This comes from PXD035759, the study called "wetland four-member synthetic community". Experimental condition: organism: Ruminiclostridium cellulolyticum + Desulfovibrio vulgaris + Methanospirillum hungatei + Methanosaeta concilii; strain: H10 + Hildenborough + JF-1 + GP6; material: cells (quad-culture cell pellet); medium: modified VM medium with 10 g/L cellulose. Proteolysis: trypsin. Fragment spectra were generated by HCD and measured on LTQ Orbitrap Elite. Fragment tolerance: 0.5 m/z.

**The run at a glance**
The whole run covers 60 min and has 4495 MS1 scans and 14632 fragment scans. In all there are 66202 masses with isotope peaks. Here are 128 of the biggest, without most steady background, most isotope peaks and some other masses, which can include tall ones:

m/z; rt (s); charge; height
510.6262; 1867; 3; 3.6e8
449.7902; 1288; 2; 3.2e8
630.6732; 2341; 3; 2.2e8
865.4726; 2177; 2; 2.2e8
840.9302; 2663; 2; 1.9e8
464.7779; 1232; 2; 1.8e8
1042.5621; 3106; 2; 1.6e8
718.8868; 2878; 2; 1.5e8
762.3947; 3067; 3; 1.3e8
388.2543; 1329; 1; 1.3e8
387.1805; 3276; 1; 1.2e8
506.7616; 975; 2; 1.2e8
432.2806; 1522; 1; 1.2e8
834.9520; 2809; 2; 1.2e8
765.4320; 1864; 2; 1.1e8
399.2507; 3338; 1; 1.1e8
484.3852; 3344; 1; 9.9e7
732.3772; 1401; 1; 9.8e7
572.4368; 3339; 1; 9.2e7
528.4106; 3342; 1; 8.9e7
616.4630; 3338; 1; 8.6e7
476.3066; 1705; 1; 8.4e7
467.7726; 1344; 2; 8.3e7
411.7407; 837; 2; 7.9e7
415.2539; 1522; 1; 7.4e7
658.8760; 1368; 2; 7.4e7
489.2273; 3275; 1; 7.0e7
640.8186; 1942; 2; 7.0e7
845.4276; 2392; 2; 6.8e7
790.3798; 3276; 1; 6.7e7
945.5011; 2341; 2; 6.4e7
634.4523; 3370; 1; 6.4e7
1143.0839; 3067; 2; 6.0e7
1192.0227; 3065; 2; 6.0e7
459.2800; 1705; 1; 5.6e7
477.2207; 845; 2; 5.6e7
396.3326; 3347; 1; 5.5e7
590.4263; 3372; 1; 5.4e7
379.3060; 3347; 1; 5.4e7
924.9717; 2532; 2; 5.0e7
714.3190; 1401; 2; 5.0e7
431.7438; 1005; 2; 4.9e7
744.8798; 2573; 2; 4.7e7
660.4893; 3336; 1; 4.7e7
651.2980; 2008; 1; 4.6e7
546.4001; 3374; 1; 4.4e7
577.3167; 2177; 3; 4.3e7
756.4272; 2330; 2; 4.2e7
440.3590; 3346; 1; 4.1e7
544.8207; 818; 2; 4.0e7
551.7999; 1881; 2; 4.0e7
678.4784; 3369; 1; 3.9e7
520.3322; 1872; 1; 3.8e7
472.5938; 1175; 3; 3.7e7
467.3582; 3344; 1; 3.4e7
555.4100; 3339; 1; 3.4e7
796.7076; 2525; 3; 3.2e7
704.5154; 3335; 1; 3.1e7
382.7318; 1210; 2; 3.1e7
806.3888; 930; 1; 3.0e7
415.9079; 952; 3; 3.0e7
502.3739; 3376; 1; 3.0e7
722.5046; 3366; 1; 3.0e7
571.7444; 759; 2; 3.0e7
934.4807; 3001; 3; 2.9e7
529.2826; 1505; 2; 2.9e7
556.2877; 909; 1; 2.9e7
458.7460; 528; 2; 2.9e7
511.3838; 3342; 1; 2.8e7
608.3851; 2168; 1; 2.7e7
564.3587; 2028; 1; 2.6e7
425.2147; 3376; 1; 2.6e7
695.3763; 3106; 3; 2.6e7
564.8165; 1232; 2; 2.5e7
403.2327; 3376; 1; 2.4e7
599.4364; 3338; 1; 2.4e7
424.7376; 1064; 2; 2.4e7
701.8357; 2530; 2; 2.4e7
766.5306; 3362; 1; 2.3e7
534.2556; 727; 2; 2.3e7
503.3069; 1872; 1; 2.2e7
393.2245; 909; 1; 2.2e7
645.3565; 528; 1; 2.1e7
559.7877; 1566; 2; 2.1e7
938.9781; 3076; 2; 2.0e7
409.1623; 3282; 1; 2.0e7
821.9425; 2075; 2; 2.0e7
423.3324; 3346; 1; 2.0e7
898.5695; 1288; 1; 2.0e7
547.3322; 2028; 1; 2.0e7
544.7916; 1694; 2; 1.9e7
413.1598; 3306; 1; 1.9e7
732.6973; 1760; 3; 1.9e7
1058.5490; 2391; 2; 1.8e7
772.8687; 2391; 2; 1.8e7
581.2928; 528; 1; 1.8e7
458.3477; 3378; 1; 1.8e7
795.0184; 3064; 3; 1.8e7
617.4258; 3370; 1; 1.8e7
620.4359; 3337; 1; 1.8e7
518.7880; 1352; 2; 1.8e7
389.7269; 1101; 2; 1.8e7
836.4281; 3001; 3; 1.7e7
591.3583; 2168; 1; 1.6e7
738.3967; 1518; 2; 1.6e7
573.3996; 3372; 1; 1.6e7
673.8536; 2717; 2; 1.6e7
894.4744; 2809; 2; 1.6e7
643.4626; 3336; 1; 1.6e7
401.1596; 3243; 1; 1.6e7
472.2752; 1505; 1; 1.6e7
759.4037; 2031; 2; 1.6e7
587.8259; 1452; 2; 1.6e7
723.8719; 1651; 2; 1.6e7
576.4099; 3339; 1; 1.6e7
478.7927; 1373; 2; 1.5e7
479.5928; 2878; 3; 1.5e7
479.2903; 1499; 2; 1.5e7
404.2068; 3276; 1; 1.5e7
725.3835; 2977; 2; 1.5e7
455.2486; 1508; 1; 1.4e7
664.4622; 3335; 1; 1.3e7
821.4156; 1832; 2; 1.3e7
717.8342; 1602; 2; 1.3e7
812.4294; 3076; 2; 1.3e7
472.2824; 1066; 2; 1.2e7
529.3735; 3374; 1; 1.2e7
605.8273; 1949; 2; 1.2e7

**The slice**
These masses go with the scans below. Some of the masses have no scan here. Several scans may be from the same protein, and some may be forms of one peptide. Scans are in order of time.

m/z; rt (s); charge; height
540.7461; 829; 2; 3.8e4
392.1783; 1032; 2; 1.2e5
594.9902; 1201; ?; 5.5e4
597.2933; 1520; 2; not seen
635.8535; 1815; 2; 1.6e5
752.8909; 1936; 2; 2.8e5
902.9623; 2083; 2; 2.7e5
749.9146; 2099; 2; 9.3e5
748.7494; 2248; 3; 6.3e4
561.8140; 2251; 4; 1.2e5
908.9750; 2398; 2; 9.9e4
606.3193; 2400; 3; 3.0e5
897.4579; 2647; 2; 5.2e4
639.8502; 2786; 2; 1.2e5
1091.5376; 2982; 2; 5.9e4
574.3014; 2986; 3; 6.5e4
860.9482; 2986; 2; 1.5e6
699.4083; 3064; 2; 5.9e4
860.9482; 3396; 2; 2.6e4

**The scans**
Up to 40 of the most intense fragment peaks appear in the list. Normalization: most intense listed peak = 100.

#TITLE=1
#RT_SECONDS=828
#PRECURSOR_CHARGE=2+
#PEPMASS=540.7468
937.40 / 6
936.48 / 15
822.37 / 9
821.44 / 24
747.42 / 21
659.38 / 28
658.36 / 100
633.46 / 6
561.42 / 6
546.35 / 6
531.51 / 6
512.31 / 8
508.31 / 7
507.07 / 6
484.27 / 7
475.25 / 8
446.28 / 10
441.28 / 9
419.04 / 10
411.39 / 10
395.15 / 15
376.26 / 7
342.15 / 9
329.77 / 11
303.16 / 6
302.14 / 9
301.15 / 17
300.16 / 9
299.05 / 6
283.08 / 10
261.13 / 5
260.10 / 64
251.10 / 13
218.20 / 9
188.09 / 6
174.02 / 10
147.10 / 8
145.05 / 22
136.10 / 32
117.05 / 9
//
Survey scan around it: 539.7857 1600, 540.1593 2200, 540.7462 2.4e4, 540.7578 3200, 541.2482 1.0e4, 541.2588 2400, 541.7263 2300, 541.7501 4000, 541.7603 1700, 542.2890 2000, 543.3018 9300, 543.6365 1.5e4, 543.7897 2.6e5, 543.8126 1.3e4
Possible peptides: {"SGDYPDEVAK": 0.99}
From: NUDIX hydrolase (Ccel_0179, B8I4L3)
Interpreted peaks: y1 (147.10); y2 (218.20); y4 (446.28); y5 (561.42); y6 (658.36); y6^2 (329.77); y7 (821.44); y7^2 (411.39); y8 (936.48); b2 (145.05); b3 (260.10); y3-17 (300.16); a2 (117.05); a4 (395.15); imm. Y (136.10); y6 13C (659.38); y7 13C (822.37); y8 13C (937.40)

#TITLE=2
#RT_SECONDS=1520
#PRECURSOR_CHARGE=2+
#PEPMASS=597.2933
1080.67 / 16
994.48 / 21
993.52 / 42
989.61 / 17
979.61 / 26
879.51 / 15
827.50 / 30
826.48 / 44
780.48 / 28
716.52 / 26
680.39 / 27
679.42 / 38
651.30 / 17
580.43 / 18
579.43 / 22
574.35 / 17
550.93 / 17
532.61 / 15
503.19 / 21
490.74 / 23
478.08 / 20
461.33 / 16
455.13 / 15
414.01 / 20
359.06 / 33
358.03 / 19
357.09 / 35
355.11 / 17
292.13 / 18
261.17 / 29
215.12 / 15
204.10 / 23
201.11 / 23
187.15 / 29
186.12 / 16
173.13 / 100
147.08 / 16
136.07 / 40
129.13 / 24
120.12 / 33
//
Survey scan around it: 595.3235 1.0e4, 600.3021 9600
Possible peptides: {"SLNDNFEINK": 0.85}
From: NUDIX hydrolase (Ccel_0179, B8I4L3)
Interpreted peaks: y1 (147.08); y2 (261.17); y4 (503.19); y7 (879.51); y8 (993.52); b2 (201.11); y1-18 (129.13); a2 (173.13); imm. F (120.12); y8 13C (994.48)

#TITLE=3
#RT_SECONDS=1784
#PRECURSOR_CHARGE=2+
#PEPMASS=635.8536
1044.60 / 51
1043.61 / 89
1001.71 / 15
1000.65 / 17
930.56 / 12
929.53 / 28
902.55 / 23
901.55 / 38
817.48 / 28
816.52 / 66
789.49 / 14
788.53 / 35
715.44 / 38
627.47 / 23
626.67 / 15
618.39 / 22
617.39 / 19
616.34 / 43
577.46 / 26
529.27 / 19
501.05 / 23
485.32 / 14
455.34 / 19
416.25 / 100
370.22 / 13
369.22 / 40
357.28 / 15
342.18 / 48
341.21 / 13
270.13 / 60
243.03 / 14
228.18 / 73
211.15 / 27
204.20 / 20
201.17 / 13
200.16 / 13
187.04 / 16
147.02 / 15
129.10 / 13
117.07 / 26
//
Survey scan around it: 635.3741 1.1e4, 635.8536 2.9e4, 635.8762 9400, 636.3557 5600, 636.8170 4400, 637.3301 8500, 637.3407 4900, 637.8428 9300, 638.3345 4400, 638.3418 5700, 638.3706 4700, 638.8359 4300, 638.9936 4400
Possible peptides: {"VQNLTVSLPN[Deamidated]GK": 0.95}
From: NUDIX hydrolase (Ccel_1753, B8I2W1)
Interpreted peaks: y1 (147.02); y2 (204.20); y4 (416.25); y5 (529.27); y6 (616.34); y7 (715.44); y8 (816.52); y9 (929.53); y10 (1043.61); b2 (228.18); b3 (342.18); b4 (455.34); y1-18 (129.10); y11-18^2 (577.46); b2-17 (211.15); a2 (200.16); y6 13C (617.39); y8 13C (817.48); y9 13C (930.56); y10 13C (1044.60)

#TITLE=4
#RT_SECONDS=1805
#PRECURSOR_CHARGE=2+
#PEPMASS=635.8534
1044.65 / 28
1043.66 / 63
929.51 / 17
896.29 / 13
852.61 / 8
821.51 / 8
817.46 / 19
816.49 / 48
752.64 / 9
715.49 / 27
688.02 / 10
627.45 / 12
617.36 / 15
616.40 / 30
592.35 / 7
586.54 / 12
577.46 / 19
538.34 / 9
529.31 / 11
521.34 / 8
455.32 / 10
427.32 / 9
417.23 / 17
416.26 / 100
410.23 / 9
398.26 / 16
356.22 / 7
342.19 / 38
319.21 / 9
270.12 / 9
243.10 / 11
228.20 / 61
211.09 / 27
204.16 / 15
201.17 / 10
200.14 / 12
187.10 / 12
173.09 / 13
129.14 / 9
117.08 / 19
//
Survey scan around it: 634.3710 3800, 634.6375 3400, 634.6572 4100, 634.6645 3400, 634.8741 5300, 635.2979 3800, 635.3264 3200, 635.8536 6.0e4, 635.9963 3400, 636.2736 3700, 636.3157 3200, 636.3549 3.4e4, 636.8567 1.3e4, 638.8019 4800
The same precursor as scan 3 and at about the same time. The peaks in common include that scan's y2, y4, y5, y6, y7, y8, y9 and y10.
Possible peptides: {"VQNLTVSLPN[Deamidated]GK": 0.99}
From: NUDIX hydrolase (Ccel_1753, B8I2W1)
Interpreted peaks: y2 (204.16); y3 (319.21); y4 (416.26); y5 (529.31); y6 (616.40); y7 (715.49); y8 (816.49); y9 (929.51); y10 (1043.66); y11^2 (586.54); b2 (228.20); b3 (342.19); b4 (455.32); y1-18 (129.14); y2-17 (187.10); y4-18 (398.26); y11-18^2 (577.46); b2-17 (211.09); b5-18 (538.34); a2 (200.14); a4 (427.32); y4 13C (417.23); y6 13C (617.36); y8 13C (817.46); y10 13C (1044.65)

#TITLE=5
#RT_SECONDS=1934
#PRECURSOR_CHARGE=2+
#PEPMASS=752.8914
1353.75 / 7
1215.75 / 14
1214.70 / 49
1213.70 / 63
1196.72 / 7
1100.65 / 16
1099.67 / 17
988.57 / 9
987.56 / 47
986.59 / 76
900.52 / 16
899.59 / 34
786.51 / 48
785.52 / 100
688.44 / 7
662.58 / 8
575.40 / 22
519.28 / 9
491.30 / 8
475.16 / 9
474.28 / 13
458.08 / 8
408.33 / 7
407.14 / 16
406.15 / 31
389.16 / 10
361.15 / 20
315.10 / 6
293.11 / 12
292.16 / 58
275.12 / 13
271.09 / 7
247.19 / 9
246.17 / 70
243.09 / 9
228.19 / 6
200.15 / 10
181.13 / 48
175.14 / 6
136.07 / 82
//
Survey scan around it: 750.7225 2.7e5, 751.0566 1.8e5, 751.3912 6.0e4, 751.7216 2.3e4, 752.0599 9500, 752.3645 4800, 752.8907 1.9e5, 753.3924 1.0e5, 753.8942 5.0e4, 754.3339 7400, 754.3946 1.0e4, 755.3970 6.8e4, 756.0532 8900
Possible peptides: {"YQNLSNPITIDAR": 0.99}
From: cellulase (Ccel_1655, B8I2L3)
Interpreted peaks: y1 (175.14); y2 (246.17); y3 (361.15); y4 (474.28); y5 (575.40); y6 (688.44); y7 (785.52); y8 (899.59); y9 (986.59); y10 (1099.67); y11 (1213.70); b2 (292.16); b3 (406.15); b4 (519.28); y2-18 (228.19); y11-17 (1196.72); y12-18^2 (662.58); b2-17 (275.12); b3-17 (389.16); a4 (491.30); y7 13C (786.51); y8 13C (900.52); y9 13C (987.56); y11 13C (1214.70)

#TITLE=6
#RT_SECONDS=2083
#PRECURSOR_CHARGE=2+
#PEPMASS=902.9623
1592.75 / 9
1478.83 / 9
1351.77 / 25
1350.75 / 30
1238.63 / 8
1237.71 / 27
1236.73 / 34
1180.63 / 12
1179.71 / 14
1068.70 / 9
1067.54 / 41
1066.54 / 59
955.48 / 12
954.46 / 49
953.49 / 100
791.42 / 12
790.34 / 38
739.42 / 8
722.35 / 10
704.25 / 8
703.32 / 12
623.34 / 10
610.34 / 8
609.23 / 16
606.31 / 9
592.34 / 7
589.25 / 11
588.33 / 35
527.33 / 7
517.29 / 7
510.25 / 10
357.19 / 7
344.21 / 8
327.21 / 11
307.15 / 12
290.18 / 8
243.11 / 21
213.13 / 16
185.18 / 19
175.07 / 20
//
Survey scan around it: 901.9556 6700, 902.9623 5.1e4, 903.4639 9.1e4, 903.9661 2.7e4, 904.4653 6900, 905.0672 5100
Possible peptides: {"VLNQNGLIYSDANIDR": 0.99}
From: UPF0178 protein Ccel_2994 (Ccel_2994, B8I8V6)
Interpreted peaks: y1 (175.07); y2 (290.18); y4 (517.29); y5 (588.33); y6 (703.32); y7 (790.34); y8 (953.49); y9 (1066.54); y10 (1179.71); y11 (1236.73); y12 (1350.75); y13 (1478.83); y14 (1592.75); b2 (213.13); b3 (327.21); b7 (739.42); b6-17 (609.23); b7-17 (722.35); a2 (185.18); y5 13C (589.25); b6-17 13C (610.34); y7 13C (791.42); y8 13C (954.46); y9 13C (1067.54); y10 13C (1180.63); y11 13C (1237.71); y12 13C (1351.77)

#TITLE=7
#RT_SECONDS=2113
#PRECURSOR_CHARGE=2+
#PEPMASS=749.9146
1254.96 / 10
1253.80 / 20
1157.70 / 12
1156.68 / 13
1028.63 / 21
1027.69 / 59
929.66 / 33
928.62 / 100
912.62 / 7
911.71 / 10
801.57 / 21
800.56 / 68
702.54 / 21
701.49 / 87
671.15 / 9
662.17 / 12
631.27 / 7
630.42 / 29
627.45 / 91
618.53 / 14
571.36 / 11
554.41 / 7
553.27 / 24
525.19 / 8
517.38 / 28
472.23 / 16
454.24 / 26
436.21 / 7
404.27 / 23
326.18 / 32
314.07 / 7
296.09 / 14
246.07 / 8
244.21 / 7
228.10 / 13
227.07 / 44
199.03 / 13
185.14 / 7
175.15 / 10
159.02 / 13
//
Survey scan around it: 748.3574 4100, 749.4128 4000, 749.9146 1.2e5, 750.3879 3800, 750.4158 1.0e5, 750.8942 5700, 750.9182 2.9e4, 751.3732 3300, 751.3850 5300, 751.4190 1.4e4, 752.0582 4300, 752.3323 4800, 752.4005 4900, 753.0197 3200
Possible peptides: unassigned

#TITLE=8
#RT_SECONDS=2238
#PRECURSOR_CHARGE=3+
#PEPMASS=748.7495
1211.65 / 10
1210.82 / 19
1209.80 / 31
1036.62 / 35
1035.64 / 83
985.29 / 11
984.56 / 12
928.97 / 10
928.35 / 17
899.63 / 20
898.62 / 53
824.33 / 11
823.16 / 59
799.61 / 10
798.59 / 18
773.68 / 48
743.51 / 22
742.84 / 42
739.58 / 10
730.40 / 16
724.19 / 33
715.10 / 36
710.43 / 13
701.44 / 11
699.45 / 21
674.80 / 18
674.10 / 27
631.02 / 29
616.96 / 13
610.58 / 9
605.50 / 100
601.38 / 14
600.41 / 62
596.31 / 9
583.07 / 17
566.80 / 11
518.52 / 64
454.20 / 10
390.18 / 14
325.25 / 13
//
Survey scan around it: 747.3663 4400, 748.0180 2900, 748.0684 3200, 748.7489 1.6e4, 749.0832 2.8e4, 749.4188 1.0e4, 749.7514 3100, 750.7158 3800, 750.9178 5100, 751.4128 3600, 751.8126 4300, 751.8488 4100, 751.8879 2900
Possible peptides: {"EATRDIVLHPGASVVVPINEK": 0.99}
From: NUDIX hydrolase (Ccel_1753, B8I2W1)
Interpreted peaks: y3 (390.18); y5 (600.41); y6 (699.45); y7 (798.59); y9 (984.56); y12 (1209.80); y12^2 (605.50); y13^2 (674.10); y14^2 (730.40); b8 (898.62); b9 (1035.64); b9^2 (518.52); b10^2 (566.80); b12^2 (631.02); b13^2 (674.80); b14^2 (724.19); b15^2 (773.68); b16^2 (823.16); b18^2 (928.35); b19^2 (985.29); b14-18^2 (715.10); p-18^3 (742.84); y5 13C (601.38); y7 13C (799.61); b8 13C (899.63); b9 13C (1036.62); y12 13C (1210.82)

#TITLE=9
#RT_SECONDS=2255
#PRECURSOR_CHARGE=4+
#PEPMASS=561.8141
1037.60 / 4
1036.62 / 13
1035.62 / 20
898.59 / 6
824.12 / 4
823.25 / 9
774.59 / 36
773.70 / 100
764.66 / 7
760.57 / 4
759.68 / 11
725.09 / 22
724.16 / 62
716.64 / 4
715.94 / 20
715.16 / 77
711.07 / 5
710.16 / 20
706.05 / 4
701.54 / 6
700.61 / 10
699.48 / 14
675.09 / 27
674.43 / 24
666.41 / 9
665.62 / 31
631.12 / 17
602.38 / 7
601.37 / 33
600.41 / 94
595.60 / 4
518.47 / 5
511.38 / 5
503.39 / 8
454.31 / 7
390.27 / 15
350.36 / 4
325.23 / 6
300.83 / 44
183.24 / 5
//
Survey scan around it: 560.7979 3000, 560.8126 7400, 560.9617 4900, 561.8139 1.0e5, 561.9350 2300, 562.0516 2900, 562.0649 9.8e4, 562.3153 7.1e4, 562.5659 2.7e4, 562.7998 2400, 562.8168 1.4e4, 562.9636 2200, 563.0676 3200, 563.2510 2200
Same neutral mass as scan 8, at another charge and at about the same time. The peaks in common include scan 8's b9^2, b12^2, b14^2, b15^2, b16^2, y3, y5 and y6.
Possible peptides: {"EATRDIVLHPGASVVVPINEK": 0.99}
From: NUDIX hydrolase (Ccel_1753, B8I2W1)
Interpreted peaks: y3 (390.27); y4 (503.39); y5 (600.41); y5^2 (300.83); y6 (699.48); y6^2 (350.36); y20^3 (706.05); b8 (898.59); b9 (1035.62); b9^2 (518.47); b11^2 (595.60); b12^2 (631.12); b14^2 (724.16); b15^2 (773.70); b16^2 (823.25); b2-18 (183.24); b14-18^2 (715.16); b15-18^2 (764.66); b13-18^2 or y13-17^2 (665.62); y5 13C (601.37); b9 13C (1036.62)

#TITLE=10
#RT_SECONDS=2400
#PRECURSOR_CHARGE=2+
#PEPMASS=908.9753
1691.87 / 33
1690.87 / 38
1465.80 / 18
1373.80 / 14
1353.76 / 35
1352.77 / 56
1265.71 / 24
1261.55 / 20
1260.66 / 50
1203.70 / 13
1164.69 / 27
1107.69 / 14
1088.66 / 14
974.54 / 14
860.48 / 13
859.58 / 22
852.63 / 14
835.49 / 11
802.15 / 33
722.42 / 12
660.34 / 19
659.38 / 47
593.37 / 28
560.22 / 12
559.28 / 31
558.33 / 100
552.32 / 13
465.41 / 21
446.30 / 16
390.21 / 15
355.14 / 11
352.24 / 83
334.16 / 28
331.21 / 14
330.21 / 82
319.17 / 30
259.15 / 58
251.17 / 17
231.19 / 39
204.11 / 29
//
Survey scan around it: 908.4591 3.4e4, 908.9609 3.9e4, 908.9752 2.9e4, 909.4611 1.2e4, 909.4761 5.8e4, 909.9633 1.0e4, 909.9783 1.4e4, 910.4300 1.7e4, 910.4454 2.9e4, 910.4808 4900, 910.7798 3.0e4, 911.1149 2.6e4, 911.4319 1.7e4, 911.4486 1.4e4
Possible peptides: {"ITHISTGGGASLEFLEGK": 0.99}
From: Multifunctional fusion protein (tpiA, B8I4U5)
Interpreted peaks: y2 (204.11); y4 (446.30); y5 (593.37); y6 (722.42); y7 (835.49); y11 (1107.69); y12 (1164.69); y13 (1265.71); y14 (1352.77); y15 (1465.80); y16^2 (802.15); y17^2 (852.63); b3 (352.24); b4 (465.41); b5 (552.32); b3-18 (334.16); y14 13C (1353.76)

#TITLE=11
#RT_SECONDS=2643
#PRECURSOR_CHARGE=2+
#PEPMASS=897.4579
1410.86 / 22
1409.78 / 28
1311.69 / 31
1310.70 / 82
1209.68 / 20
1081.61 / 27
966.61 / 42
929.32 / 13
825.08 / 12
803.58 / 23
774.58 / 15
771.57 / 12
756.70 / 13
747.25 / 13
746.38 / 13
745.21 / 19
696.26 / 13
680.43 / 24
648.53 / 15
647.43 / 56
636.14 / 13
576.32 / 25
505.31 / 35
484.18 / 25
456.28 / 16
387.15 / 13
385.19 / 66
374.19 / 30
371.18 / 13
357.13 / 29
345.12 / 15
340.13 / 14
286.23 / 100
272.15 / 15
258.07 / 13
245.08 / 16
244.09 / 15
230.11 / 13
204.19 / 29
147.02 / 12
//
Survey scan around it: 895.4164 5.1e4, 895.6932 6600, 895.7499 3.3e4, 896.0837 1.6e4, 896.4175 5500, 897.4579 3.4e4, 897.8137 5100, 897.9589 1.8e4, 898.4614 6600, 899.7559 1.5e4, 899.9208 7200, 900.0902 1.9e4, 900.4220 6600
Possible peptides: {"GDIVVTQDYGVAAMGLGK": 0.99}
From: UPF0178 protein Ccel_2994 (Ccel_2994, B8I8V6)
Interpreted peaks: y1 (147.02); y2 (204.19); y4 (374.19); y5 (505.31); y6 (576.32); y7 (647.43); y9 (803.58); y10 (966.61); y11 (1081.61); y12 (1209.68); y13 (1310.70); y14 (1409.78); b3 (286.23); b4 (385.19); a3 (258.07); a5 (456.28); b5 or y10^2 (484.18); y7 13C (648.53); y13 13C (1311.69); y14 13C (1410.86)

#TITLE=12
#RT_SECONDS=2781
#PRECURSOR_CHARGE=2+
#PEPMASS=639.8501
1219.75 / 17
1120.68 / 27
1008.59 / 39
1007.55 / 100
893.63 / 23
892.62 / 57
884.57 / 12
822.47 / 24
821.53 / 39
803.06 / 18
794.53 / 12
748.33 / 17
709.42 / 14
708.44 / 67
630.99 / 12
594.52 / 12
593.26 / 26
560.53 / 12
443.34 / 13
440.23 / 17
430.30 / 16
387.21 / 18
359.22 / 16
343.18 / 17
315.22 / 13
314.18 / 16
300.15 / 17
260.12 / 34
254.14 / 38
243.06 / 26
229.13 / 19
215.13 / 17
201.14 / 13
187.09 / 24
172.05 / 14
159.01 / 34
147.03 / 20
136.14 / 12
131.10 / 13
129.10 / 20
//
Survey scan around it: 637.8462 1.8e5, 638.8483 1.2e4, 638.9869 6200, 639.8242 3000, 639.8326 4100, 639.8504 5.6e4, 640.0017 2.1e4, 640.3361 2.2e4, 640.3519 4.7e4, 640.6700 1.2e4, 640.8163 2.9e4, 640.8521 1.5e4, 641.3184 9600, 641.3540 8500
Possible peptides: {"GTLDALDYAVLK": 0.99}
From: cellulase (Ccel_1655, B8I2L3)
Interpreted peaks: y1 (147.03); y2 (260.12); y4 (430.30); y5 (593.26); y6 (708.44); y7 (821.53); y8 (892.62); y9 (1007.55); y10 (1120.68); b2 (159.01); b4 (387.21); y1-18 (129.10); b3-18 (254.14); b5-18 (440.23); a2 (131.10); y3 or a4 (359.22); p-18^2 (630.99); imm. Y (136.14); y6 13C (709.42); y7 13C (822.47); y8 13C (893.63); y9 13C (1008.59)

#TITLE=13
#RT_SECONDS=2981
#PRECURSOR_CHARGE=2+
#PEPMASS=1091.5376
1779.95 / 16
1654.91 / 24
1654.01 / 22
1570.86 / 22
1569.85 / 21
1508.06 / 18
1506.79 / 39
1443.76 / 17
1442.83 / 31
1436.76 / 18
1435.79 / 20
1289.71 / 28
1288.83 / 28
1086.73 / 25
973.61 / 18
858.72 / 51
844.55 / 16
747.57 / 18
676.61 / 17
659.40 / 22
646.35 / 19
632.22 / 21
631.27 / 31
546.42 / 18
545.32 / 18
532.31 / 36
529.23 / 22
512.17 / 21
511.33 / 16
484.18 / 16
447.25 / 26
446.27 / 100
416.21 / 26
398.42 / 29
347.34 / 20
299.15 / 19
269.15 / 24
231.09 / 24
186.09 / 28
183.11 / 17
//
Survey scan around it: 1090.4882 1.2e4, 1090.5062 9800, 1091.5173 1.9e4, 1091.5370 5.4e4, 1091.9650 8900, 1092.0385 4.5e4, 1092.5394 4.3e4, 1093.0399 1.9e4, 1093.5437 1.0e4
Possible peptides: {"NATELFAM[Oxidation]SDIDGGLVGGASLK": 0.99}
From: Multifunctional fusion protein (tpiA, B8I4U5)
Interpreted peaks: y3 (347.34); y6 (532.31); y7 (631.27); y10 (858.72); y11 (973.61); y12 (1086.73); y14 (1288.83); y15 (1435.79); y16 (1506.79); y17 (1654.01); b2 (186.09); b4 (416.21); b5 (529.23); b6 (676.61); b7 (747.57); b3-18 (269.15); b4-18 (398.42); b5-18 (511.33); b5-17 (512.17); b6-17 (659.40); y14 13C (1289.71); y15 13C (1436.76); y17 13C (1654.91)

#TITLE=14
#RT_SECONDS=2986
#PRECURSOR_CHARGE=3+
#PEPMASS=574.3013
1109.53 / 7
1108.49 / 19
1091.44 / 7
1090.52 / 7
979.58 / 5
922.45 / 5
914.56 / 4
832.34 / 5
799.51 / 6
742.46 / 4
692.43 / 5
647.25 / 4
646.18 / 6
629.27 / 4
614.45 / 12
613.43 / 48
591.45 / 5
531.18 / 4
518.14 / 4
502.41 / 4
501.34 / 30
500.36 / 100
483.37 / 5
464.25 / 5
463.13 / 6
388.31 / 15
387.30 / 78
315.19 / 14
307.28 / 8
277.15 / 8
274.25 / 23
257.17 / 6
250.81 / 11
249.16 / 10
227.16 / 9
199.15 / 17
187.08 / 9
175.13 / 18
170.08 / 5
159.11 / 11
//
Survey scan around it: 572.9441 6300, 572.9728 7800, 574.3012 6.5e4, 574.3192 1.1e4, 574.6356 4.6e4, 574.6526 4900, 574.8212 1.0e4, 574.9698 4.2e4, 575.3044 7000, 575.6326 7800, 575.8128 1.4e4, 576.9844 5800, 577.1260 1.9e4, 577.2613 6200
Possible peptides: {"YLWQTDDGEIIIVR": 0.99}
From: cellulase (Ccel_1655, B8I2L3)
Interpreted peaks: y1 (175.13); y2 (274.25); y3 (387.30); y4 (500.36); y4^2 (250.81); y5 (613.43); y5^2 (307.28); y6 (742.46); y7 (799.51); y8 (914.56); b2 (277.15); b3 (463.13); b5 (692.43); b7 (922.45); b9 (1108.49); y2-17 (257.17); y4-17 (483.37); b9-18 (1090.52); a2 (249.16); imm. W (159.11); y3 13C (388.31); y4 13C (501.34); y5 13C (614.45); b9 13C (1109.53)

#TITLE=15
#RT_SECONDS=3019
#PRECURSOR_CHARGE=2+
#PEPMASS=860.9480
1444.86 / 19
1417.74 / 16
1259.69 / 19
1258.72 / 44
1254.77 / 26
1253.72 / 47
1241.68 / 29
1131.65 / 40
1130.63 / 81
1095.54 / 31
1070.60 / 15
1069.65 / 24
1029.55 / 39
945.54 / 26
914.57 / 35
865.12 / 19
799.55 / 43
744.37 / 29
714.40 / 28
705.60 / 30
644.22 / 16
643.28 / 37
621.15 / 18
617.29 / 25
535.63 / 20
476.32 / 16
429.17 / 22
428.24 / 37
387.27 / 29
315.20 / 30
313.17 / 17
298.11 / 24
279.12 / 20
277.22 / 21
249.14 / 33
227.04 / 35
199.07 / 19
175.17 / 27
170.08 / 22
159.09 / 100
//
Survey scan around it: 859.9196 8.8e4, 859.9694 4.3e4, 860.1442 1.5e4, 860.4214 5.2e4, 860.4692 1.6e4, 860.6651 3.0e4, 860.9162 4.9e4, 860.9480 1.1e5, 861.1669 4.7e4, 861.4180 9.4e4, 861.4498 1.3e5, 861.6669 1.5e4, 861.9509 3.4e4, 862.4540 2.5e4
Same neutral mass as scan 14, in a different charge state. Recurring here: scan 14's b2, y1, y3, y7 and y8.
Possible peptides: {"YLWQTDDGEIIIVR": 0.99}
From: cellulase (Ccel_1655, B8I2L3)
Interpreted peaks: y1 (175.17); y3 (387.27); y7 (799.55); y8 (914.57); y9 (1029.55); y10 (1130.63); y11 (1258.72); y12 (1444.86); b2 (277.22); y11-17 (1241.68); a2 (249.14); imm. W (159.09); y10 13C (1131.65); y11 13C (1259.69)

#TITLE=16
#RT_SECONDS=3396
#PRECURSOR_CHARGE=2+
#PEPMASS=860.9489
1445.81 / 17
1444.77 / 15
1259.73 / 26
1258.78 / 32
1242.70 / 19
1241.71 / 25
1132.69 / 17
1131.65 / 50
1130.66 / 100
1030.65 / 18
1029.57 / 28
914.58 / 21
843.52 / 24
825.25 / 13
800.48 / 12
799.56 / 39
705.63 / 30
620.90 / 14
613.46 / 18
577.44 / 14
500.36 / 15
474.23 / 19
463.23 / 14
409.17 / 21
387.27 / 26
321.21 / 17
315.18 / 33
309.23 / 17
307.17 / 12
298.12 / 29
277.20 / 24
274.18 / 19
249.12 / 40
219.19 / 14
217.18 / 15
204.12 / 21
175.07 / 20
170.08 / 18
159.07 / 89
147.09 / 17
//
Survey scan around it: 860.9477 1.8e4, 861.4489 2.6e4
The same neutral mass as scan 14, at another charge, but 7 min later. Recurring here: scan 14's b3, y1, y2, y3, y4, y5, y7 and y8.
Possible peptides: {"YLWQTDDGEIIIVR": 0.99}
From: cellulase (Ccel_1655, B8I2L3)
Interpreted peaks: y1 (175.07); y2 (274.18); y3 (387.27); y4 (500.36); y5 (613.46); y7 (799.56); y8 (914.58); y9 (1029.57); y10 (1130.66); y11 (1258.78); y12 (1444.77); b2 (277.20); b3 (463.23); y11-17 (1241.71); y11-18^2 (620.90); a2 (249.12); imm. W (159.07); y7 13C (800.48); y9 13C (1030.65); y10 13C (1131.65); y11-17 13C (1242.70); y11 13C (1259.73)

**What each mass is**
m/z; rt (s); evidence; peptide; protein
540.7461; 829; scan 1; SGDYPDEVAK; NUDIX hydrolase (B8I4L3)
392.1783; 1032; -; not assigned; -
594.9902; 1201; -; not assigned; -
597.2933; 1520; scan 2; SLNDNFEINK; NUDIX hydrolase (B8I4L3)
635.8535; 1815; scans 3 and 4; VQNLTVSLPN[Deamidated]GK; NUDIX hydrolase (B8I2W1)
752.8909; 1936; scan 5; YQNLSNPITIDAR; cellulase (B8I2L3)
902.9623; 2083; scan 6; VLNQNGLIYSDANIDR; Ccel_2994
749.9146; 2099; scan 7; not assigned; -
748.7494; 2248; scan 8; EATRDIVLHPGASVVVPINEK; NUDIX hydrolase (B8I2W1)
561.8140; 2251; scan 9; EATRDIVLHPGASVVVPINEK; NUDIX hydrolase (B8I2W1)
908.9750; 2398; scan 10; ITHISTGGGASLEFLEGK; tpiA
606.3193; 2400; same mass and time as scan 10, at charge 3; ITHISTGGGASLEFLEGK; tpiA
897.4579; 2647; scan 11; GDIVVTQDYGVAAMGLGK; Ccel_2994
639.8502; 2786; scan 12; GTLDALDYAVLK; cellulase (B8I2L3)
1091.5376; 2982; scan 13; NATELFAM[Oxidation]SDIDGGLVGGASLK; tpiA
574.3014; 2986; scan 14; YLWQTDDGEIIIVR; cellulase (B8I2L3)
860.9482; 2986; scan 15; YLWQTDDGEIIIVR; cellulase (B8I2L3)
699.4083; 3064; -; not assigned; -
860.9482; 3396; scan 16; YLWQTDDGEIIIVR; cellulase (B8I2L3)

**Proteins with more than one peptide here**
- Scans 1 and 2: 2 peptides of NUDIX hydrolase (Ccel_0179, B8I4L3). These scans cover residues 36-45 and 89-98 of its 137 residues.
- Scans 3, 4, 8 and 9: 2 peptides of NUDIX hydrolase (Ccel_1753, B8I2W1). These scans cover residues 21-53 of its 180 residues.
- Scans 5, 12, 14, 15 and 16: 3 peptides of cellulase (Ccel_1655, B8I2L3). These scans cover residues 91-102 and 360-386 of its 435 residues.
- Scans 6 and 11: 2 peptides of UPF0178 protein Ccel_2994 (Ccel_2994, B8I8V6). These scans cover residues 65-82 and 86-101 of its 153 residues.
- Scans 10 and 13: 2 peptides of Multifunctional fusion protein (tpiA, B8I4U5). These scans cover residues 369-386 and 615-636 of its 646 residues.